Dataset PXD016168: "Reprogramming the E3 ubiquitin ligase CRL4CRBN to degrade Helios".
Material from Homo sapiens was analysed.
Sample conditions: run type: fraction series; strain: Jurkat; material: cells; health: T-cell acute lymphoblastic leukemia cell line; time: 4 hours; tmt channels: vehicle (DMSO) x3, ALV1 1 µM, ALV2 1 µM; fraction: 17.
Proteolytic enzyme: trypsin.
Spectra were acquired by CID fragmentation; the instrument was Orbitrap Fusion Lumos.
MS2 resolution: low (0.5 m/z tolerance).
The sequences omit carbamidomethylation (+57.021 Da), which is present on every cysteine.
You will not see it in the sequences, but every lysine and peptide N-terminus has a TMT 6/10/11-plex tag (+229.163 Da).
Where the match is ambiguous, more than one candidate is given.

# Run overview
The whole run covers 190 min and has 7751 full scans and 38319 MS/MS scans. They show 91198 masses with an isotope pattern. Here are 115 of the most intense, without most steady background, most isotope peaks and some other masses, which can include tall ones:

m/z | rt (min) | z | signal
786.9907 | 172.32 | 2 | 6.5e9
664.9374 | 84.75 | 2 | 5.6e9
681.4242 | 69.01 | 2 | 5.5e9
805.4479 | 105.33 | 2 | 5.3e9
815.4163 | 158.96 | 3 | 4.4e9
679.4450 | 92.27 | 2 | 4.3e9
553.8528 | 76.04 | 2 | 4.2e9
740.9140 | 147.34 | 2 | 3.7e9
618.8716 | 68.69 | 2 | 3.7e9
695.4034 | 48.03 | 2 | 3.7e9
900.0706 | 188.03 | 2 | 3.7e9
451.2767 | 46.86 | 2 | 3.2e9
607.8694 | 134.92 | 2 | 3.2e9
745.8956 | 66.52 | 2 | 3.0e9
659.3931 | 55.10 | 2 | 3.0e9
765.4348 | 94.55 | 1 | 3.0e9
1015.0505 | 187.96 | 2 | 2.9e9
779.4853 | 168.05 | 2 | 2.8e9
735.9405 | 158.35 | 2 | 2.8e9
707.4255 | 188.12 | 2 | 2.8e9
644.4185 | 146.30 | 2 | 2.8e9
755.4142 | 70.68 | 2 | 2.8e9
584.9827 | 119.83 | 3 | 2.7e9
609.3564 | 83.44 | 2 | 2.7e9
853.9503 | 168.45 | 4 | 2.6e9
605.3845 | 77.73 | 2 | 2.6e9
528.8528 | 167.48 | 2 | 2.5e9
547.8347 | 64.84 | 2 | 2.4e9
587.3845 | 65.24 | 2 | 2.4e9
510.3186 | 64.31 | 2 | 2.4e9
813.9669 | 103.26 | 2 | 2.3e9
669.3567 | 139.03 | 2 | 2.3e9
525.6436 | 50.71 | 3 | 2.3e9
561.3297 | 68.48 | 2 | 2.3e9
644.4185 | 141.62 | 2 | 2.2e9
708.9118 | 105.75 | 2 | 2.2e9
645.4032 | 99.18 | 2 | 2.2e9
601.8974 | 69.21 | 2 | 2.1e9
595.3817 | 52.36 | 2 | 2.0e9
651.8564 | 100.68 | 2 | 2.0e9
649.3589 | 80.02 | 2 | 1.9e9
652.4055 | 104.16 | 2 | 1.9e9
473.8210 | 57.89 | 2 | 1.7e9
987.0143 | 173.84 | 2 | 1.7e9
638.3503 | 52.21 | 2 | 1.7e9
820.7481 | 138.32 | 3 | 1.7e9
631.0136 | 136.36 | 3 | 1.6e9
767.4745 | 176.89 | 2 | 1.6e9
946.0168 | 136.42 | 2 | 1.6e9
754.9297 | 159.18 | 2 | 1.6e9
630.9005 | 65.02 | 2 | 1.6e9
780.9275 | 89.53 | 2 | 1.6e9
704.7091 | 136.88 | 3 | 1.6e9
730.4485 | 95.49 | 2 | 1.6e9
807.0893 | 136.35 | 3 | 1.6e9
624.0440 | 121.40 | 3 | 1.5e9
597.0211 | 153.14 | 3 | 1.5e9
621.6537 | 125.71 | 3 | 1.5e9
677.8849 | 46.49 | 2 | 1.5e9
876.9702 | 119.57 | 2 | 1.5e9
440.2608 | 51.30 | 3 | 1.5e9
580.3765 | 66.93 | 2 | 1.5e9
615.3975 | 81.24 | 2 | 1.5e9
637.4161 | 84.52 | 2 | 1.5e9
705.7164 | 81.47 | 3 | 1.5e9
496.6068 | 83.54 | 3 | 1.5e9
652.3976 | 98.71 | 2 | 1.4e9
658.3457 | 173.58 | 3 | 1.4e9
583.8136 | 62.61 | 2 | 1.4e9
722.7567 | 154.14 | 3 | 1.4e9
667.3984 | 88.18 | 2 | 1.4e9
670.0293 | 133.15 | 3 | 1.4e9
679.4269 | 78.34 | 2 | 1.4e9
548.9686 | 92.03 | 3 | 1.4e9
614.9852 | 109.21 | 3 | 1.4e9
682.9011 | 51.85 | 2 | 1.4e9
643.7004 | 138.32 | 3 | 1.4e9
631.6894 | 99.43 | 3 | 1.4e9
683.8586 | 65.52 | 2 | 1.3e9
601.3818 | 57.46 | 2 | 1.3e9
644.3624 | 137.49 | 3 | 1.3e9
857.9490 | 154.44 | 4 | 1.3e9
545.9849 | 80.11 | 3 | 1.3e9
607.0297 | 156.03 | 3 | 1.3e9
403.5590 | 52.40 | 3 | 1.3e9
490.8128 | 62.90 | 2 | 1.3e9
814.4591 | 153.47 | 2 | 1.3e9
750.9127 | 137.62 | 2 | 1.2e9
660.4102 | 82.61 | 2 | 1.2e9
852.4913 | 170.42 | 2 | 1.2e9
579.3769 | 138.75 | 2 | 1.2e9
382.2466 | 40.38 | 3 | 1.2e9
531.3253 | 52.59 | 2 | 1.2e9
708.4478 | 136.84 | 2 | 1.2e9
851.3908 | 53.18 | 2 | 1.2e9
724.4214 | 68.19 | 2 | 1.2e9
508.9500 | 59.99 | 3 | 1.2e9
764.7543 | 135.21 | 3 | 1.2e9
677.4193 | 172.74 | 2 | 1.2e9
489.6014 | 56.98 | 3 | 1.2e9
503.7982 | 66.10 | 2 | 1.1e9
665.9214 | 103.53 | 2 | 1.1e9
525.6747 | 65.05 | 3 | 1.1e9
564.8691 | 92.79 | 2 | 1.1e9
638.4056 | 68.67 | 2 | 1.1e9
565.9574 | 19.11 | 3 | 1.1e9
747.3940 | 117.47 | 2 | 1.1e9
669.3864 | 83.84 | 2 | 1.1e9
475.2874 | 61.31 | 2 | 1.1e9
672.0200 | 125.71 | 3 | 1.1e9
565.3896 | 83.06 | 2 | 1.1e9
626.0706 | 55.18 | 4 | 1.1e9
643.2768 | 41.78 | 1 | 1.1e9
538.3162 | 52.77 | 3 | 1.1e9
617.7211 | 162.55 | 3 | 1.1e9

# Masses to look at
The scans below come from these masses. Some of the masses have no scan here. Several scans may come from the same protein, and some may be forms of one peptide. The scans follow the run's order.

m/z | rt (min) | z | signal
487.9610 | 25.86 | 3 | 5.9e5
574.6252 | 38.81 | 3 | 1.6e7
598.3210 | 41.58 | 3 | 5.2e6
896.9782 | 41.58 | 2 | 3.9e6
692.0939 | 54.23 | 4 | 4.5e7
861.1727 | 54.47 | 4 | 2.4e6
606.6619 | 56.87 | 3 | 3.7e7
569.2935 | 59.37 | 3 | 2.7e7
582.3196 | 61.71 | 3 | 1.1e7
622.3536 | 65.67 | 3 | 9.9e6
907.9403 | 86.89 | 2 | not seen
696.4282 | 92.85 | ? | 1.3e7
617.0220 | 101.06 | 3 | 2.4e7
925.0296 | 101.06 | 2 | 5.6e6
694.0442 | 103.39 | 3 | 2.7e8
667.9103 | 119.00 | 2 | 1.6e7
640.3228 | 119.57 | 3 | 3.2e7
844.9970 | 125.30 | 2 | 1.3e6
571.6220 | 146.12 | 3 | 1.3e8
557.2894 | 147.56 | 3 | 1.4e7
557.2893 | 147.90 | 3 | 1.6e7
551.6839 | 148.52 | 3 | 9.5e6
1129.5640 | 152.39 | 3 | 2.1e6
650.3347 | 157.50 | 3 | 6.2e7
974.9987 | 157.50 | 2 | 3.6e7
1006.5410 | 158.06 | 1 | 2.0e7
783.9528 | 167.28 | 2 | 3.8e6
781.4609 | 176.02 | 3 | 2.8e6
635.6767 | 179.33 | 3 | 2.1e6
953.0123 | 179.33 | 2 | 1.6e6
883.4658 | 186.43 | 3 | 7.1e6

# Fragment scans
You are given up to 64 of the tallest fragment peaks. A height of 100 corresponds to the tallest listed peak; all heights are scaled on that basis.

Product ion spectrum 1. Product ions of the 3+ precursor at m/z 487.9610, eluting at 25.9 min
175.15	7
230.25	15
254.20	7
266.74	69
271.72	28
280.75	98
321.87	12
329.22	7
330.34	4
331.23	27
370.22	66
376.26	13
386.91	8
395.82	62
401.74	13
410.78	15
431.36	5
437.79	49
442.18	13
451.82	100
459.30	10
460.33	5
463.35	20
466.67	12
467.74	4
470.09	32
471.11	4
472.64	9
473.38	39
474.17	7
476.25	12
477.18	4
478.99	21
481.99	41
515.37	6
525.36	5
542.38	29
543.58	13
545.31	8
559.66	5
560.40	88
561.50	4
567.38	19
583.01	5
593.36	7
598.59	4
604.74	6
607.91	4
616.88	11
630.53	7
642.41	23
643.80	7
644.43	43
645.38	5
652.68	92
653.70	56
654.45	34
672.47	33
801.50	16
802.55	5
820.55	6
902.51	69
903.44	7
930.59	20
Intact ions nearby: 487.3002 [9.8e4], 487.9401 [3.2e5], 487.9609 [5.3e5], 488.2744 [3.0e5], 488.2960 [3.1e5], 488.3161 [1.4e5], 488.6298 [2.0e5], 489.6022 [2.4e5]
Peptide call: VETLMVPSK, probability 90%
Peak identities:
  451.82 b6^2
  560.40 y3
  902.51 b6
  395.82 y5^2
  481.99 precursor-18^3
  672.47 b4
  642.41 y4-17
  463.35 y2
  567.38 y8^2
  376.26 y1
  329.22 b1
  561.50 y3 13C

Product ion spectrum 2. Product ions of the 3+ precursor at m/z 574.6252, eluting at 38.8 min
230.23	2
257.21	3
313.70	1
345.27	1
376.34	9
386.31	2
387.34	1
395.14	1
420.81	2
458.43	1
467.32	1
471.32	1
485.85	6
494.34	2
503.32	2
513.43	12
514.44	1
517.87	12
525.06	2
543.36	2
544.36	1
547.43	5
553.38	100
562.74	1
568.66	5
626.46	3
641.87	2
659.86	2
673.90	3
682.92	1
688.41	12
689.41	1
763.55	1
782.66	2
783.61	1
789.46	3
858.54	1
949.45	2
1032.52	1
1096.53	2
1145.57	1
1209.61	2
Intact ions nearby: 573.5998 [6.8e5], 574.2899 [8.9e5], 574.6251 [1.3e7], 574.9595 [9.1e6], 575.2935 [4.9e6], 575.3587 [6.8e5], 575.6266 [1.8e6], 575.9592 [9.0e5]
Peptide call: DLDDTCM[+15.9949]LHK, probability 99%
Peak identities:
  517.87 y6^2
  513.43 y2
  688.41 b4
  376.34 y1
  568.66 precursor-18^3
  257.21 y2^2
  673.90 b9^2
  626.46 y3
  789.46 b5
  1209.61 b8
  949.45 b6
  1096.53 b7
  689.41 b4 13C
  514.44 y2 13C
  345.27 b1

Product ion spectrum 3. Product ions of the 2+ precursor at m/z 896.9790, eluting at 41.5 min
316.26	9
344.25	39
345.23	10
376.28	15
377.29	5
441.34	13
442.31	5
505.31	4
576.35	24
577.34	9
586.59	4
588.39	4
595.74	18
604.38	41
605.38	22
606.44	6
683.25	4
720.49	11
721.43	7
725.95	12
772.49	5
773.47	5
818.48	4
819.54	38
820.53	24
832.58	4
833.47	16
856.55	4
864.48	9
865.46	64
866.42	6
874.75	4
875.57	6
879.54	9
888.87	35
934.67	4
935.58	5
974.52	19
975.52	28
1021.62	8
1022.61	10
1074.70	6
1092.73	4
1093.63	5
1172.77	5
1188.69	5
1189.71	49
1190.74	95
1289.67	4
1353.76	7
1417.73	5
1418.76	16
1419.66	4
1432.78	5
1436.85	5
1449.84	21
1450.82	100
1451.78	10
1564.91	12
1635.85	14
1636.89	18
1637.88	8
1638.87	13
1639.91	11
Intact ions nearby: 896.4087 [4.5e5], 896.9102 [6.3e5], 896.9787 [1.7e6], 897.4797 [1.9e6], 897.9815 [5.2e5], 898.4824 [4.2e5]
Peptide call: NPYPASDVNTEK, probability 99%
Peak identities:
  1189.71 y9
  604.38 b3
  344.25 b1
  819.54 y5
  888.87 precursor-17^2
  820.53 y5 13C
  576.35 a3
  1449.84 y11
  974.52 b7
  595.74 y9^2
  376.28 y1
  441.34 b2
  720.49 y4
  316.26 a1
  1021.62 y7
  606.44 y3
  1074.70 y8-18
  1432.78 y11-17
  1417.73 b11
  442.31 b2 13C
  1172.77 y9-17
  377.29 y1 13C
  772.49 b5
  934.67 y6
  588.39 y3-18
  1092.73 y8
  505.31 y2

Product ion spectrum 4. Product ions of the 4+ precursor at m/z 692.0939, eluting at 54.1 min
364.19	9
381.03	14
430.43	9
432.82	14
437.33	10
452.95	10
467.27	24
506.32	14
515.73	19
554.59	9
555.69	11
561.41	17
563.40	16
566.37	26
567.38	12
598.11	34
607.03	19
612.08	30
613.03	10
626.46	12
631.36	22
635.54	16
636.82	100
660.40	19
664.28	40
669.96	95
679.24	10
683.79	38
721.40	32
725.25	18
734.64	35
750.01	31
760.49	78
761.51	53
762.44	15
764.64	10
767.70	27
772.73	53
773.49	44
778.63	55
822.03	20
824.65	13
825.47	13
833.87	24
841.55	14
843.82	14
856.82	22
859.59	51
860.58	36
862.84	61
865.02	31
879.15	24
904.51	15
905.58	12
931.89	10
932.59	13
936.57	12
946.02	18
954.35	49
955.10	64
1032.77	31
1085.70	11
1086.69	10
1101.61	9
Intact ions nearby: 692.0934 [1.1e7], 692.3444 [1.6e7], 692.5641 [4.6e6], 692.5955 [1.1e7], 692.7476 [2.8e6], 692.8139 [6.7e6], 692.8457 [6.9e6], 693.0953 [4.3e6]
Peptide call: SISNEVPEHPCVSPVSNHVYER, probability 99%
Peak identities:
  760.49 b5
  772.73 y13^2
  859.59 b6
  954.35 y16^2
  860.58 b6 13C
  612.08 b9^2
  566.37 y4
  833.87 b13^2
  467.27 y3
  631.36 b4
  660.40 b10^2
  904.51 y7
  824.65 b13-18^2
  567.38 y4 13C
  1085.70 b8
  1086.69 b8 13C
  452.95 y7^2
  931.89 b15^2
  430.43 b2

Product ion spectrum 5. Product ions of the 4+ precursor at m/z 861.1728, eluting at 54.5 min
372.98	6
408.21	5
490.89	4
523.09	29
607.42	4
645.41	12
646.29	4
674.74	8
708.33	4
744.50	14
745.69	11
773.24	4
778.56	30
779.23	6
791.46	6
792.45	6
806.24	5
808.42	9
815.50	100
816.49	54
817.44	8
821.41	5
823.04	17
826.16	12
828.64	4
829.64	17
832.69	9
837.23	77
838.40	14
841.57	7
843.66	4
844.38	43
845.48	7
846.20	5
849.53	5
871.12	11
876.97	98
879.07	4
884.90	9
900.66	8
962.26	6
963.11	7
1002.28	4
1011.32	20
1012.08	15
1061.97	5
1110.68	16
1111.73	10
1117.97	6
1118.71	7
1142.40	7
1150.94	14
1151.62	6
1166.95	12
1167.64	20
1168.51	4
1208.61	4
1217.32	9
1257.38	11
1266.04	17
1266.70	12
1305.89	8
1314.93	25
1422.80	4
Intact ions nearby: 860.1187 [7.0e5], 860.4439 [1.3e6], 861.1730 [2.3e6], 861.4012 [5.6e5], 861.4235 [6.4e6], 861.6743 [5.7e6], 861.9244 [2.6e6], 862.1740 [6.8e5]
Peptide call: GTQEVAPPTPLTPTSHTANTS[+79.9663]PRPVSGM[+15.9949]ER, probability 45%; GTQEVAPPTPLTPTS[+79.9663]HTANTSPRPVSGM[+15.9949]ER, probability 20%; GTQEVAPPTPLTPTSHTANTSPRPVS[+79.9663]GM[+15.9949]ER, probability 5%; GTQEVAPPTPLT[+79.9663]PTSHTANTSPRPVSGM[+15.9949]ER, probability 5%
The fragments leave the site open.
Peak identities, assuming the first:
  815.50 b6
  816.49 b6 13C
  844.38 y23^3
  523.09 y9^2
  1011.32 y18^2
  1266.04 y23^2
  1110.68 b9
  744.50 b5
  1150.94 b21-98^2
  1166.95 y21^2
  645.41 b4
  1111.73 b9 13C
  884.90 b23^3
  1217.32 y22^2
  674.74 y18^3
  791.46 y7
  646.29 b4 13C

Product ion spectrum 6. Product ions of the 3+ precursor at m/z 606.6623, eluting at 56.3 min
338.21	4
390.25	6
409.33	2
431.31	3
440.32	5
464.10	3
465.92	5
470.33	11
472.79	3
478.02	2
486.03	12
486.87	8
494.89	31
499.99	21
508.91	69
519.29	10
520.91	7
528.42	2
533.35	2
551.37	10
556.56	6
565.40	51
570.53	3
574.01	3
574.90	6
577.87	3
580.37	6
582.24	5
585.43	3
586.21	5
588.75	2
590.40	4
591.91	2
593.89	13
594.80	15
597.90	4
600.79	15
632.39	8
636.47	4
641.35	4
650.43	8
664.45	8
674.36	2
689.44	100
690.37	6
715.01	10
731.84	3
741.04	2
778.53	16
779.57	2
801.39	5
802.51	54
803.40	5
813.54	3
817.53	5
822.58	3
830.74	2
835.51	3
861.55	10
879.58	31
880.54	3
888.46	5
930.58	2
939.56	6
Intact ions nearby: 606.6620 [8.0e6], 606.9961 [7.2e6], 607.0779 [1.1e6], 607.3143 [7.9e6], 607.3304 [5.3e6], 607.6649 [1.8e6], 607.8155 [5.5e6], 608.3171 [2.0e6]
Peptide call: YASINTHLGIEQSR, probability 99%
Peak identities:
  689.44 y6
  508.91 b7^2
  802.51 y7
  565.40 b8^2
  879.58 b6
  499.99 b7-18^2
  778.53 b5
  600.79 precursor-18^3
  593.89 b9^2
  470.33 y8^2
  715.01 b11^2
  519.29 y4
  861.55 b6-18
  551.37 b3
  664.45 b4
  632.39 y5
  650.43 b10^2
  520.91 y9^2
  690.37 y6 13C
  390.25 y3
  939.56 y8
  803.40 y7 13C
  577.87 y10^2
  880.54 b6 13C
  822.58 b13^2
  779.57 b5 13C
  533.35 b3-18

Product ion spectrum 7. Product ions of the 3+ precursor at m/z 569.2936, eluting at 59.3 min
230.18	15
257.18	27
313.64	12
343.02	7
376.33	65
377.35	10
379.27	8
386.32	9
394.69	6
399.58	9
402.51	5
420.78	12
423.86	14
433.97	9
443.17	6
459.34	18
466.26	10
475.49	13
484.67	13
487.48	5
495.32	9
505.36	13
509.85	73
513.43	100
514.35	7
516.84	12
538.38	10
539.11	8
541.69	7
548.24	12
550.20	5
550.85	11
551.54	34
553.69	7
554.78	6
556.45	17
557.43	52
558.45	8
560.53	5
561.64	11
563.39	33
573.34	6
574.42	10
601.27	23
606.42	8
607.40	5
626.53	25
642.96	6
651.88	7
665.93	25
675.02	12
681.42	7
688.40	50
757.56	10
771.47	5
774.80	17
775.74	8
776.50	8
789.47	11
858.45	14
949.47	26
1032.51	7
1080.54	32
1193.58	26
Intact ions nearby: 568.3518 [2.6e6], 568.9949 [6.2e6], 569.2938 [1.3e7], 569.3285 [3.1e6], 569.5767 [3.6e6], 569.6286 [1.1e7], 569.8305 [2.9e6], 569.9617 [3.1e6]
Against scan 2, the neutral mass is about 15.99 Da lighter. Shared peaks include that scan's b4, b5, b6, y1, y2, y2^2 and y3. Moved by the same mass, divided by the ion's charge: that scan's b7 to 1080.54, b8 to 1193.58, b9^2 to 665.93, y6^2 to 509.85.
Peptide call: DLDDTCMLHK, probability 99%
Peak identities:
  513.43 y2
  509.85 y6^2
  376.33 y1
  688.40 b4
  563.39 precursor-18^3
  1080.54 b7
  257.18 y2^2
  949.47 b6
  1193.58 b8
  626.53 y3
  665.93 b9^2
  459.34 y5^2
  475.49 b6^2
  789.47 b5
  757.56 y4
  377.35 y1 13C
  466.26 b6-18^2
  386.32 b5-18^2
  495.32 y2-18
  379.27 y4^2
  514.35 y2 13C
  681.42 y9^2
  573.34 b3
  771.47 b5-18

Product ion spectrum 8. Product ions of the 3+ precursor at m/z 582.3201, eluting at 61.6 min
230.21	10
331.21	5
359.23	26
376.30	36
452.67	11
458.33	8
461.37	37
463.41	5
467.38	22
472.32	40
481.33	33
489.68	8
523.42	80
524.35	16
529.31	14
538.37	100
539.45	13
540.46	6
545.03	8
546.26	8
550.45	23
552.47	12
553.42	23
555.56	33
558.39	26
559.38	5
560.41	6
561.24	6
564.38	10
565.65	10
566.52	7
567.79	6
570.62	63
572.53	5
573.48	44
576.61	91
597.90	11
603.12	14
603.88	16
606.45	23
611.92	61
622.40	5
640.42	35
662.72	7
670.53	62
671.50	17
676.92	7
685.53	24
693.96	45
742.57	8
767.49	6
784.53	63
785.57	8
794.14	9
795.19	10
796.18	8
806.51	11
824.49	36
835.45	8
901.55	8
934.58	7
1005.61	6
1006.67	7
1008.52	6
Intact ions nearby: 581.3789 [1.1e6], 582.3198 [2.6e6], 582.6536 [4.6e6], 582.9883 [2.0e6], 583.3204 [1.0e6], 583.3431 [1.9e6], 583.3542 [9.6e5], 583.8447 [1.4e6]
Peptide call: EPPSPSHNFFK, probability 99%
Peak identities:
  538.37 b8^2
  576.61 precursor-18^3
  523.42 y2
  784.53 y4
  670.53 y3
  611.92 b9^2
  693.96 y10^2
  472.32 b7-18^2
  461.37 y5^2
  824.49 b6
  376.30 y1
  640.42 b4
  481.33 b7^2
  359.23 b1
  685.53 b10^2
  553.42 b3
  671.50 y3 13C
  524.35 y2 13C
  529.31 b8-18^2
  806.51 b6-18
  785.57 y4 13C
  1008.52 y6
  767.49 y4-17
  622.40 b4-18

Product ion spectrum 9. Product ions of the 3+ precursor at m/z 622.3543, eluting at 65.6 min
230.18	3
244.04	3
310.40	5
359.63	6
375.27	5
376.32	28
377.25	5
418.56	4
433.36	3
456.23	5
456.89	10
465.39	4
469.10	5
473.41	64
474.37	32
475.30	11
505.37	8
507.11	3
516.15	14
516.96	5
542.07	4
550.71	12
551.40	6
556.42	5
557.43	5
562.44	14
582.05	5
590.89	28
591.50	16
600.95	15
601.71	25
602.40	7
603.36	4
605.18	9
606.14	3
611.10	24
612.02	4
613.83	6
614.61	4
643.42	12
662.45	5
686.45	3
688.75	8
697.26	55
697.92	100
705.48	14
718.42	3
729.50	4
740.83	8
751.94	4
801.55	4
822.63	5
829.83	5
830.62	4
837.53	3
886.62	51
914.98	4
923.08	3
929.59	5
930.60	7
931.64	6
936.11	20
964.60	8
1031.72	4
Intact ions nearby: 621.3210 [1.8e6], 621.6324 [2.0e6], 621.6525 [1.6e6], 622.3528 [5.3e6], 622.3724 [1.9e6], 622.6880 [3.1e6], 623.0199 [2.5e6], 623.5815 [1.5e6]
Peptide call: TIEGVTVTSQM[+15.9949]PK, probability 99%
Peak identities:
  473.41 y2
  697.26 b11^2
  376.32 y1
  516.15 b8^2
  377.25 y1 13C
  929.59 b7
  729.50 b5

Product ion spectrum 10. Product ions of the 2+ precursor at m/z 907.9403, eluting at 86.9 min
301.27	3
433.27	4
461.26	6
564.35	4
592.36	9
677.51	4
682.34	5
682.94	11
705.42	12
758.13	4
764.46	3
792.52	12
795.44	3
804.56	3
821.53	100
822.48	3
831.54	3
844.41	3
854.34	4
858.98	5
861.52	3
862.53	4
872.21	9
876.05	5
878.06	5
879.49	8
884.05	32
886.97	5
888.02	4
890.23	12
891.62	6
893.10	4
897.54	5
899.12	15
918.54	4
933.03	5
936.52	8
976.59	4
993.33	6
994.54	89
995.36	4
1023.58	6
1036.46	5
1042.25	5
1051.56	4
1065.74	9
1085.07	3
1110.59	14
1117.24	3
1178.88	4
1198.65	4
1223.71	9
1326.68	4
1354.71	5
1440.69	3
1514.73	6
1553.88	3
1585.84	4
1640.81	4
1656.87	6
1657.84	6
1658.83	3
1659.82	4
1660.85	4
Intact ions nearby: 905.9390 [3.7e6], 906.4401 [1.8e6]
Peptide call: ACMLSSN[+0.9840]GFQNISR, probability 99%
Peak identities:
  821.53 y7
  994.54 b7
  899.12 precursor-18^2
  1110.59 y10
  792.52 b5
  705.42 b4
  1223.71 y11
  592.36 b3
  936.52 y8
  879.49 b6
  1514.73 y13
  461.26 b2
  1354.71 y12
  433.27 a2
  995.36 b7 13C
  976.59 b7-18
  1051.56 b8
  1198.65 b9
  564.35 a3
  677.51 a4
  1326.68 b10
  1640.81 b13
  918.54 y8-18
  822.48 y7 13C
  1440.69 b11
  804.56 y7-17
  861.52 b6-18
  1553.88 b12
  301.27 b1

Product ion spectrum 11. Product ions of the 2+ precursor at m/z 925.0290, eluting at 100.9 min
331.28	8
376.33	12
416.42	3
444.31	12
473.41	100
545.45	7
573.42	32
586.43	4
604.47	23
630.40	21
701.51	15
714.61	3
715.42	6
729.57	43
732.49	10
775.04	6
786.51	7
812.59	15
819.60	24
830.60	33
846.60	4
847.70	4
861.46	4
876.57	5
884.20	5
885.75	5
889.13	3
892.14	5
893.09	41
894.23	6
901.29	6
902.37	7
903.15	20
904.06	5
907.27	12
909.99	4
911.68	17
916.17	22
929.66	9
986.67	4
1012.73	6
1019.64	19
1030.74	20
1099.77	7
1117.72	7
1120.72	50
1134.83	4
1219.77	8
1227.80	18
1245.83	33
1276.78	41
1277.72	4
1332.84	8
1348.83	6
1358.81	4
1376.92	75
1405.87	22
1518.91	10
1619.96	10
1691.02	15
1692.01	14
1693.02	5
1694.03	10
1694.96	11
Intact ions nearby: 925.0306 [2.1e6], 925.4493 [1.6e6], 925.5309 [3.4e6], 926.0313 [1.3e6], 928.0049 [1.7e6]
Relative to scan 9, this peptide measures about 16.00 Da lighter. The peaks in common include scan 9's b5, b7, y1 and y2.
Peptide call: TIEGVTVTSQMPK, probability 99%
Peak identities:
  473.41 y2
  1376.92 b11
  1120.72 y8
  729.57 b5
  1276.78 y10
  830.60 b6
  1245.83 b10
  573.42 b3
  819.60 y5
  604.47 y3
  1405.87 y11
  916.17 precursor-18^2
  630.40 b4
  1030.74 b8
  1019.64 y7
  1227.80 b10-18
  911.68 b7-18
  812.59 b6-18
  701.51 a5
  444.31 b2
  376.33 y1
  1518.91 y12
  732.49 y4
  929.66 b7
  331.28 b1
  1219.77 y9
  1099.77 b9-18
  545.45 a3
  1117.72 b9
  1012.73 b8-18
  715.42 y4-17
  1348.83 a11
  1358.81 b11-18
  1277.72 y10 13C
  586.43 y3-18
  416.42 a2
  714.61 y4-18

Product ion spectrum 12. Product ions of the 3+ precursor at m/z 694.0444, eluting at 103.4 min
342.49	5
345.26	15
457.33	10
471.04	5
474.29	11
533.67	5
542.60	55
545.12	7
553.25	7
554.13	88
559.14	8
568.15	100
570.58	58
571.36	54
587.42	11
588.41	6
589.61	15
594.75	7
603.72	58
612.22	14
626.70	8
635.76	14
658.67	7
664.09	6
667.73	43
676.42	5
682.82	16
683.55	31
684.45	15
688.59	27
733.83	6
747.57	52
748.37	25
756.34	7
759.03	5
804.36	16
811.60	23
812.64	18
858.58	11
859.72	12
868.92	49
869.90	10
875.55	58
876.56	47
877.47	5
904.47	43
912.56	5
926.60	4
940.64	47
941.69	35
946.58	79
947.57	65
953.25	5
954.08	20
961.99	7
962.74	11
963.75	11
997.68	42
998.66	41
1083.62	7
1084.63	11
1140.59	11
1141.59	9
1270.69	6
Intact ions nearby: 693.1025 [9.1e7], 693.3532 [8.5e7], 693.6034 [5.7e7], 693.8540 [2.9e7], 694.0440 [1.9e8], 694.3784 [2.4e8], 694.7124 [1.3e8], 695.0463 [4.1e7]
Peptide call: LNILQEGHAQCLEAVR, probability 99%
Peak identities:
  568.15 b8^2
  946.58 y8
  875.55 y7
  603.72 b9^2
  570.58 b3 or y10^2
  542.60 y9^2
  747.57 y6 or b11^2
  868.92 b13^2
  940.64 b6
  667.73 b10^2
  997.68 b7
  941.69 b6 13C
  683.55 b4
  811.60 b5
  804.36 b12^2
  684.45 b4 13C
  345.26 y3
  635.76 y11^2
  859.72 b13-18^2
  587.42 y5
  858.58 y7-17
  1140.59 y10
  457.33 b2 or y4-17
  1141.59 y10 13C
  1083.62 y9

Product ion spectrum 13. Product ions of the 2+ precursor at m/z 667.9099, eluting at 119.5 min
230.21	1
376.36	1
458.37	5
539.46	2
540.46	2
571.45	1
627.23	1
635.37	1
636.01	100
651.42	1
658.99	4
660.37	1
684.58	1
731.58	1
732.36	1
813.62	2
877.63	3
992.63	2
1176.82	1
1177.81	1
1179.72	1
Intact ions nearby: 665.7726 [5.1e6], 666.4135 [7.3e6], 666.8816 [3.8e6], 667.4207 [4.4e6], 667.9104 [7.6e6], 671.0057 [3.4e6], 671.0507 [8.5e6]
Peptide call: LDLLM[+15.9949]QK, probability 90%
Peak identities:
  458.37 b2
  658.99 precursor-18^2
  877.63 y5
  813.62 b5-18
  376.36 y1
  651.42 y3
  571.45 b3

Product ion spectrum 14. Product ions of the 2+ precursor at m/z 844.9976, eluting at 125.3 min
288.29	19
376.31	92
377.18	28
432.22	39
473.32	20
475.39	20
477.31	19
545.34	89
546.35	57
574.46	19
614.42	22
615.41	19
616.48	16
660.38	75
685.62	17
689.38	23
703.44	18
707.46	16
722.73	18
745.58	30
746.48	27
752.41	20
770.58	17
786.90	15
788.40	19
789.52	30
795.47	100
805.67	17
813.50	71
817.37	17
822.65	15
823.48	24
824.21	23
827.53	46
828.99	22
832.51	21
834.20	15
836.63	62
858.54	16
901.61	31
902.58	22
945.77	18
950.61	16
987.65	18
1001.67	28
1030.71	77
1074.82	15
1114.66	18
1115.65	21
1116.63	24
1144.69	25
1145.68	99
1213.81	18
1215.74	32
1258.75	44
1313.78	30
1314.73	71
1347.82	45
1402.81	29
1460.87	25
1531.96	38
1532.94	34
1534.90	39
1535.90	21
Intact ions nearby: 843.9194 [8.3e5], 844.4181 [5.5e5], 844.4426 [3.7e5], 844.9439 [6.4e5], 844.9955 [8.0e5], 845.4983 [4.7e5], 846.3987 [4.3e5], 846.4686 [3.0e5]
Peptide call: ISDAELQEVVK, probability 99%
Peak identities:
  376.31 y1
  545.34 b3
  745.58 b5
  1313.78 b10
  377.18 y1 13C
  1144.69 y8
  1115.65 b8
  475.39 y2
  574.46 y3
  703.44 y4
  858.54 b6

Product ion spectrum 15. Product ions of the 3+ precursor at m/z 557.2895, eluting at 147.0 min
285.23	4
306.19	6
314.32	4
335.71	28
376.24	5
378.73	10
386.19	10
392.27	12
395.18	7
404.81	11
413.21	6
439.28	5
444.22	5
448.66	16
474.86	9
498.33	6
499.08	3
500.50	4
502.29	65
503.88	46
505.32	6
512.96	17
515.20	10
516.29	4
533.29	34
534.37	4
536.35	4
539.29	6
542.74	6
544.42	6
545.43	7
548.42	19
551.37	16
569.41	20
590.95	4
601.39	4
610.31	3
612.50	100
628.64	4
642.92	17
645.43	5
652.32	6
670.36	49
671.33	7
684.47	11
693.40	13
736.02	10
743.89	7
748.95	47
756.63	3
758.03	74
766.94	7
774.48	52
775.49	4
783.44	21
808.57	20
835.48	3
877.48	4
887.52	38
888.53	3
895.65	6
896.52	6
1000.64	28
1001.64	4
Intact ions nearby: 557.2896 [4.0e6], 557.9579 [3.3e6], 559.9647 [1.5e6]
Peptide call: QWTEILHFTEH, probability 99%
Peak identities:
  758.03 b10^2
  774.48 b4
  670.36 y5
  748.95 b10-18^2
  887.52 b5
  533.29 y4
  335.71 y5^2
  1000.64 b6
  783.44 y6
  569.41 b7^2
  642.92 b8^2
  448.66 y7^2
  551.37 precursor-18^3
  693.40 b9^2
  392.27 y6^2
  684.47 b9-18^2
  515.20 y4-18
  386.19 y3
  671.33 y5 13C
  896.52 y7
  652.32 y5-18
  544.42 b2
  645.43 b3
  775.49 b4 13C
  1001.64 b6 13C
  534.37 y4 13C
  285.23 y2
  888.53 b5 13C

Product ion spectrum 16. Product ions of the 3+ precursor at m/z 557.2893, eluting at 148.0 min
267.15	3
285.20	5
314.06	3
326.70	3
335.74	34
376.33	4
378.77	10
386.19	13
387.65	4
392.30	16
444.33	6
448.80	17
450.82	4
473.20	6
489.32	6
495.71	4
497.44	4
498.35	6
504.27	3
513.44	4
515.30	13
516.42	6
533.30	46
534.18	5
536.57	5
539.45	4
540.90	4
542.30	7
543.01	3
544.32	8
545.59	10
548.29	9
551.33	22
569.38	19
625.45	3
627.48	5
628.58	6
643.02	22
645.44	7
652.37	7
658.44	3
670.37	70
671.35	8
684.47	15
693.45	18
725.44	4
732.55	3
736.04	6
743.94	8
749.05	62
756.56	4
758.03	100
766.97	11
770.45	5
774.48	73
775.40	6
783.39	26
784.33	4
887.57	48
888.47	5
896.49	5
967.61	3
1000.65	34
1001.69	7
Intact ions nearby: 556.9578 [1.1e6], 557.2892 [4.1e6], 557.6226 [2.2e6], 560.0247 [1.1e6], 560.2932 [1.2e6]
The same precursor as scan 15. Recurring here: that scan's y3, y4, y5, y5^2, y6, y6^2, y7 and y7^2.
Peptide call: QWTEILHFTEH, probability 99%
Peak identities:
  758.03 b10^2
  774.48 b4
  670.37 y5
  749.05 b10-18^2
  887.57 b5
  533.30 y4
  1000.65 b6
  335.74 y5^2
  783.39 y6
  643.02 b8^2
  551.33 precursor-18^3
  569.38 b7^2
  693.45 b9^2
  448.80 y7^2
  392.30 y6^2
  684.47 b9-18^2
  386.19 y3
  515.30 y4-18
  544.32 b2
  671.35 y5 13C
  645.44 b3
  652.37 y5-18
  1001.69 b6 13C
  444.33 b5^2
  775.40 b4 13C
  285.20 y2
  627.48 b3-18
  534.18 y4 13C
  896.49 y7
  888.47 b5 13C
  513.44 y8^2
  784.33 y6 13C

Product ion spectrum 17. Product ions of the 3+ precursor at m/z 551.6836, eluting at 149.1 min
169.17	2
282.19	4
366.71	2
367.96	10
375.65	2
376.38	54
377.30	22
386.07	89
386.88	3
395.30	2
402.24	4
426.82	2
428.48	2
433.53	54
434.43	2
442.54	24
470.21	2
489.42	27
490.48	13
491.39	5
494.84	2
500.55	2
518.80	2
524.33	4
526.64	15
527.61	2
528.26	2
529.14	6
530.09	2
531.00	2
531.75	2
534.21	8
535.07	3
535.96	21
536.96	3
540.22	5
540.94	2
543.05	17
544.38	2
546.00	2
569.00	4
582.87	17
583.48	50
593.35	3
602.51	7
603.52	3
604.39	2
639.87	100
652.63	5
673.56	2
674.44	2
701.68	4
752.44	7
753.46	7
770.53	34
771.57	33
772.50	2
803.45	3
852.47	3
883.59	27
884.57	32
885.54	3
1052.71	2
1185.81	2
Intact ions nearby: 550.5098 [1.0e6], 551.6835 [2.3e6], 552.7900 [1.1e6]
Peptide call: PPSATSIPAILK, probability 99%
Peak identities:
  639.87 b11^2
  386.07 b6^2 or y5^2
  433.53 b7-18^2
  376.38 y1
  770.53 b6 or y5
  489.42 y2
  883.59 b7 or y6
  442.54 y6^2 or b7^2
  582.87 b10^2
  526.64 b9^2
  602.51 y3
  603.52 y3 13C
  673.56 y4

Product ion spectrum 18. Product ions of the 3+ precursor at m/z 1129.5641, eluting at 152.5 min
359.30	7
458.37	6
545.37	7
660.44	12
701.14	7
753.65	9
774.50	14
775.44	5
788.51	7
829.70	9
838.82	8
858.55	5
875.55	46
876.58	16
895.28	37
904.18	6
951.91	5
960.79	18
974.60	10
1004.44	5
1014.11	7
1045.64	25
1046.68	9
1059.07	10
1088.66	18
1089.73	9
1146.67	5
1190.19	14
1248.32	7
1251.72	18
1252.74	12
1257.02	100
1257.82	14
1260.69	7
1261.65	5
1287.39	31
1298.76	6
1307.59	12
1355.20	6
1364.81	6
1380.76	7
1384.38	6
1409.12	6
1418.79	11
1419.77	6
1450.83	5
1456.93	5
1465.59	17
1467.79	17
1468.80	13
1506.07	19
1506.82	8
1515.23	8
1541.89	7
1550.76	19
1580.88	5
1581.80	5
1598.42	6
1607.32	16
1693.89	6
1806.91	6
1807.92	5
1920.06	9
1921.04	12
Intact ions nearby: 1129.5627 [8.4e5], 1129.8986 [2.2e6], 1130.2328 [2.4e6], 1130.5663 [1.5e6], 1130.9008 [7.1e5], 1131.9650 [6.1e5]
Peptide call: QTAEESGITNSASSTLLSEYNVTNN[+0.9840]SVALR, probability 90%; QTAEESGITNSASSTLLSEYNVTN[+0.9840]NSVALR, probability 5%
The fragments leave the site open.
Peak identities, assuming the first:
  1257.02 y24^2 or b22^2
  875.55 y8 or b6
  895.28 b16-18^2
  1045.64 b8
  1251.72 y11
  1088.66 y10
  960.79 b17^2
  1465.59 b26^2
  1467.79 y13
  774.50 y7
  1468.80 y13 13C
  1252.74 y11 13C
  660.44 y6
  1307.59 b23^2
  1921.04 b17 13C
  1418.79 b12
  974.60 y9
  1920.06 b17
  753.65 b13^2
  1046.68 b8 13C
  1089.73 y10 13C
  1380.76 y12
  359.30 y3
  788.51 b5
  1260.69 b10
  545.37 y5
  458.37 y4
  904.18 b16^2
  1419.77 b12 13C
  1806.91 b16
  1355.20 b24-18^2
  1581.80 y14 13C
  1146.67 b9
  1450.83 y13-17
  1580.88 y14
  775.44 y7 13C
  1261.65 b10 13C
  1807.92 b16 13C

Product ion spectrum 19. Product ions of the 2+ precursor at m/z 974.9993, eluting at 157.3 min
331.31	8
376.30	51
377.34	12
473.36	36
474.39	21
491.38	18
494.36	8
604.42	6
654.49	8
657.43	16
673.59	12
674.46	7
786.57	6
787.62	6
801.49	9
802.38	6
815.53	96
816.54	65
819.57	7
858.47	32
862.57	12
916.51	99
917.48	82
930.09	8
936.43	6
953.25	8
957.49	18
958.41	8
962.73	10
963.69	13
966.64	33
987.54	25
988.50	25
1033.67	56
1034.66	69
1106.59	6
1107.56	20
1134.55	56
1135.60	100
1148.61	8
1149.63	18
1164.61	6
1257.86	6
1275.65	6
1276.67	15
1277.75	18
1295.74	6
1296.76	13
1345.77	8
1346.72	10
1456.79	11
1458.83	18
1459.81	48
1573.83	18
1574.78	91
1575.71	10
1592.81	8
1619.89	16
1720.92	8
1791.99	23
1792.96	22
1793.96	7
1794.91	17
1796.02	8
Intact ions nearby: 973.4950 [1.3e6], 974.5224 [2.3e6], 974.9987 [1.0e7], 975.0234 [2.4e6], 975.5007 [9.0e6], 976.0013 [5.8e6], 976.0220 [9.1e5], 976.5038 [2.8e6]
Peptide call: TYCFDAFPNIDK, probability 99%
Peak identities:
  916.51 b5
  815.53 y5
  816.54 y5 13C
  1134.55 b7
  1033.67 y7
  376.30 y1
  987.54 b6
  1458.83 b10
  1573.83 b11
  1277.75 y9-18
  491.38 y2
  377.34 y1 13C
  962.73 y6
  801.49 b4
  331.31 b1
  494.36 b2
  1345.77 b9
  1148.61 y8
  654.49 b3
  1106.59 a7
  1295.74 y9
  604.42 y3

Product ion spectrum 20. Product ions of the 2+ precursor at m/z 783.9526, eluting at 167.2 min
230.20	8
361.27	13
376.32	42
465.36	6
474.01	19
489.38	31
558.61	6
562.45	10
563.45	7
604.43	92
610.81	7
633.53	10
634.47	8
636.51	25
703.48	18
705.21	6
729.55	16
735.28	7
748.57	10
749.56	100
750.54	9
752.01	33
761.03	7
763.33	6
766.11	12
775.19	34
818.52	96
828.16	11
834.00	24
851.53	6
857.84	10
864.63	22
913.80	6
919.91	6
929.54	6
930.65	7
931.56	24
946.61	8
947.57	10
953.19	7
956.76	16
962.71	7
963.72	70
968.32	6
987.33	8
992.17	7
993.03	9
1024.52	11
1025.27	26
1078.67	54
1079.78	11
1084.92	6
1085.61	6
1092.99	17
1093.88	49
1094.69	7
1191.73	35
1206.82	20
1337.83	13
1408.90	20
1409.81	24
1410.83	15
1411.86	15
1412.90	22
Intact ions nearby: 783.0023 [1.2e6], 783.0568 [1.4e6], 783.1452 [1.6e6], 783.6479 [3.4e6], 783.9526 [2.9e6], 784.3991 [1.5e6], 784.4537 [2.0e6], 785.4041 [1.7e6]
Peptide call: MQDVDLFIK, probability 99%
Peak identities:
  749.56 y4
  818.52 b5
  604.43 b3
  963.72 y6
  1078.67 y7 or b7
  376.32 y1
  1191.73 b8
  775.19 precursor-18^2
  489.38 b2 or y2
  636.51 y3
  931.56 b6
  864.63 y5
  1206.82 y8
  703.48 b4
  361.27 b1
  750.54 y4 13C
  946.61 y6-17

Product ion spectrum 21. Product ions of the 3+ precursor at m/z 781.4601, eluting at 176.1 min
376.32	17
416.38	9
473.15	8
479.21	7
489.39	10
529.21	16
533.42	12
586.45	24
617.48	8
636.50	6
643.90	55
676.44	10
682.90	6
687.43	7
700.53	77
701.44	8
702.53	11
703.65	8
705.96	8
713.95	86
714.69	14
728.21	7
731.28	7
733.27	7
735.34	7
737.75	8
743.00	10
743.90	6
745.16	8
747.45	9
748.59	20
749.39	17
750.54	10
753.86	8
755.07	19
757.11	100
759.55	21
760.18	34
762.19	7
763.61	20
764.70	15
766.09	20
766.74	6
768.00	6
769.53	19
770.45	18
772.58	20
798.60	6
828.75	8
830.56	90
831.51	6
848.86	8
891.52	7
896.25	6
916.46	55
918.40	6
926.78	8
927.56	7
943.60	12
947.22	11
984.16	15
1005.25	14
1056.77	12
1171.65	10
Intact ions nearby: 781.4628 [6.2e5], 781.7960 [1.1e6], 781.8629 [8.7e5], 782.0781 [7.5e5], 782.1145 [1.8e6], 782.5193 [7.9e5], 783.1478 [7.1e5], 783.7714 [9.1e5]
Peptide call: KLIGSVDDLLPSLPSSSR, probability 98%
Peak identities:
  757.11 b10^2
  830.56 y8
  700.53 b2 or b9^2
  643.90 y12^2
  586.45 y11^2 or b7^2
  529.21 y10^2 or b6^2
  943.60 y9
  533.42 y5
  1056.77 b6 or y10
  1171.65 y11
  831.51 y8 13C

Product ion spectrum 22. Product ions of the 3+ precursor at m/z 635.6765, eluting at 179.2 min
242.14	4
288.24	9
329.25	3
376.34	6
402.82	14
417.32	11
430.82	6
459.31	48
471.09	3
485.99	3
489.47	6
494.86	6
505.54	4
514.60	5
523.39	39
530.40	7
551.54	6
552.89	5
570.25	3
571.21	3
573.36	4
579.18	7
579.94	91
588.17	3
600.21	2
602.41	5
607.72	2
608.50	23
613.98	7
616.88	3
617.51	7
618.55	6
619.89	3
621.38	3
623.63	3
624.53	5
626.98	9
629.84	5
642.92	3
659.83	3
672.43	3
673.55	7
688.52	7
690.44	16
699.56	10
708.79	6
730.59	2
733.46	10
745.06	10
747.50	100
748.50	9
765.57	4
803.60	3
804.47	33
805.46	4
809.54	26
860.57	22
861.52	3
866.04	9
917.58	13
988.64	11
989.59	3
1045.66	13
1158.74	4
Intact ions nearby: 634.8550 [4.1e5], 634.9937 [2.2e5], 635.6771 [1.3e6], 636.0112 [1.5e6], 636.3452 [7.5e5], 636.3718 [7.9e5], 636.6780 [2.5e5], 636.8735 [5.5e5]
Peptide call: VSEGMALQLGCLELR, probability 99%
Peak identities:
  747.50 y6
  579.94 b9^2
  459.31 b7^2
  523.39 b8^2
  804.47 b6
  809.54 b13^2
  608.50 b10^2
  860.57 y7
  690.44 y5
  402.82 b6^2
  1045.66 b8
  917.58 b7
  417.32 y3
  988.64 y8
  745.06 b12^2
  733.46 b5
  288.24 y2
  866.04 b14^2
  748.50 y6 13C
  688.52 b11^2
  530.40 y4
  494.86 y8^2
  551.54 y9^2
  430.82 y7^2
  602.41 b4
  1158.74 b9
  805.46 b6 13C
  989.59 y8 13C
  329.25 b1
  861.52 y7 13C

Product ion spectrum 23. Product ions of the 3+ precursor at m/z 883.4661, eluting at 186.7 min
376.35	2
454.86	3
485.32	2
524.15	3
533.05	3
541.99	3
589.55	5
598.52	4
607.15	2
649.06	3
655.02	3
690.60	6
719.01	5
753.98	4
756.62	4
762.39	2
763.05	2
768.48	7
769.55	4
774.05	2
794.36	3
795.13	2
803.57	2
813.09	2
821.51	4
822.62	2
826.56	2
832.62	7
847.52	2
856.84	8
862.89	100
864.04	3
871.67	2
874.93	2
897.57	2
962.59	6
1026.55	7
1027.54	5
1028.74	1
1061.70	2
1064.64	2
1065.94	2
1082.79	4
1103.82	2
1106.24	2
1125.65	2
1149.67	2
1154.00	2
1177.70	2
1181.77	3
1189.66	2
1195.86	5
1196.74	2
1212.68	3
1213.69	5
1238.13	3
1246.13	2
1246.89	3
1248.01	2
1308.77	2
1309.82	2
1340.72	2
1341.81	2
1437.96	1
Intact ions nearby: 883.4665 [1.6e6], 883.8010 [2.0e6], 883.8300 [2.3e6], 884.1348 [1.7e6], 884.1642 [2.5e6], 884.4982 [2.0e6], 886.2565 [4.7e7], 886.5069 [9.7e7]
Peptide call: VDYTLSSSLLQSVEEPM[+15.9949]VHLR, probability 99%
Peak identities:
  862.89 y15-17^2
  768.48 y6
  1026.55 y8
  1027.54 y8 13C
  821.51 b5
  1082.79 b8
  769.55 y6 13C
  1212.68 y10
  655.02 b10^2
  1308.77 b10
  897.57 y7
  1064.64 b8-18
  1309.82 b10 13C
  1340.72 y11
  822.62 b5 13C

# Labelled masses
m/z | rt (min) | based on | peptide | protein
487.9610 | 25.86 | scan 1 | VETLMVPSK | KTN1
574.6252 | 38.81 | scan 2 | DLDDTCM[+15.9949]LHK | SETD2
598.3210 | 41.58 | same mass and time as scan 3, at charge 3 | NPYPASDVNTEK | SCMH1
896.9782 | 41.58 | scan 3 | NPYPASDVNTEK | SCMH1
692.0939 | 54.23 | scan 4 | SISNEVPEHPCVSPVSNHVYER | PRPF19
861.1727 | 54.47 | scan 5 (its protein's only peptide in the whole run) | GTQEVAPPTPLTPTSHTANTS[+79.9663]PRPVSGM[+15.9949]ER (only a guess) | CSNK1D, if the peptide is right (rests on one peptide)
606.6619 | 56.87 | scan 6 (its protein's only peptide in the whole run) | YASINTHLGIEQSR | CSNK1D (or a close relative) (rests on one peptide)
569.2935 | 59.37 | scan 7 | DLDDTCMLHK | SETD2
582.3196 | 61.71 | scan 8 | EPPSPSHNFFK | SCMH1
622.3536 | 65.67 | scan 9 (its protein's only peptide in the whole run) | TIEGVTVTSQM[+15.9949]PK | AP3M2 (rests on one peptide)
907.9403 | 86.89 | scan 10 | ACMLSSN[+0.9840]GFQNISR | SETD2
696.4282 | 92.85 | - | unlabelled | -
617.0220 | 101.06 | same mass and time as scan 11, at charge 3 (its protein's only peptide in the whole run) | TIEGVTVTSQMPK | AP3M2 (rests on one peptide)
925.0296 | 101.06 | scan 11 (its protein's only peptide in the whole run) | TIEGVTVTSQMPK | AP3M2 (rests on one peptide)
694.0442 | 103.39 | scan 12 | LNILQEGHAQCLEAVR | ANKRD54
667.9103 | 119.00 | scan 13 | LDLLM[+15.9949]QK | DDX24
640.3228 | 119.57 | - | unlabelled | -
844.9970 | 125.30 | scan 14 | ISDAELQEVVK | CDC5L
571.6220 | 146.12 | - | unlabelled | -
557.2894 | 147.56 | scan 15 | QWTEILHFTEH | PRPF19
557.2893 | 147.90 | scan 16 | QWTEILHFTEH | PRPF19
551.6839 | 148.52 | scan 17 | PPSATSIPAILK | PRPF19
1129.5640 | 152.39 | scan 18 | QTAEESGITNSASSTLLSEYNVTNN[+0.9840]SVALR (site uncertain) | CDC5L
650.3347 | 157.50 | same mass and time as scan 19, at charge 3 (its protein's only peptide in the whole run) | TYCFDAFPNIDK | ABHD17B (rests on one peptide)
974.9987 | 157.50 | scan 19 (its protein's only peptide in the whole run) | TYCFDAFPNIDK | ABHD17B (rests on one peptide)
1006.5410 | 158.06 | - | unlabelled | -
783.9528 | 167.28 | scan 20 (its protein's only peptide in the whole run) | MQDVDLFIK | SEPSECS (rests on one peptide)
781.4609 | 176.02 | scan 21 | KLIGSVDDLLPSLPSSSR | PTK2B
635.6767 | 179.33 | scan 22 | VSEGMALQLGCLELR | PTK2B
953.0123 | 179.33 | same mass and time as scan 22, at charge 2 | VSEGMALQLGCLELR | PTK2B
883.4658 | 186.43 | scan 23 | VDYTLSSSLLQSVEEPM[+15.9949]VHLR | COMMD4

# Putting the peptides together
- Scans 2, 7 and 10: 2 peptides of Histone-lysine N-methyltransferase SETD2 (SETD2, Q9BYW2). These scans cover residues 713-726 and 731-740 of its 2564 residues.
- Scans 3 and 8: 2 peptides of Polycomb protein SCMH1 (SCMH1, Q96GD3). These scans cover residues 158-168 and 244-255 of its 660 residues.
- Scans 4, 15, 16 and 17: 3 peptides of Pre-mRNA-processing factor 19 (PRPF19, Q9UMS4). These scans cover residues 6-27, 65-76 and 464-474 of its 504 residues.
- Scans 14 and 18: 2 peptides of Cell division cycle 5-like protein (CDC5L, Q99459). These scans cover residues 302-312 and 322-351 of its 802 residues.
- Scans 21 and 22: 2 peptides of Protein-tyrosine kinase 2-beta (PTK2B, Q14289). These scans cover residues 170-184 and 919-936 of its 1009 residues.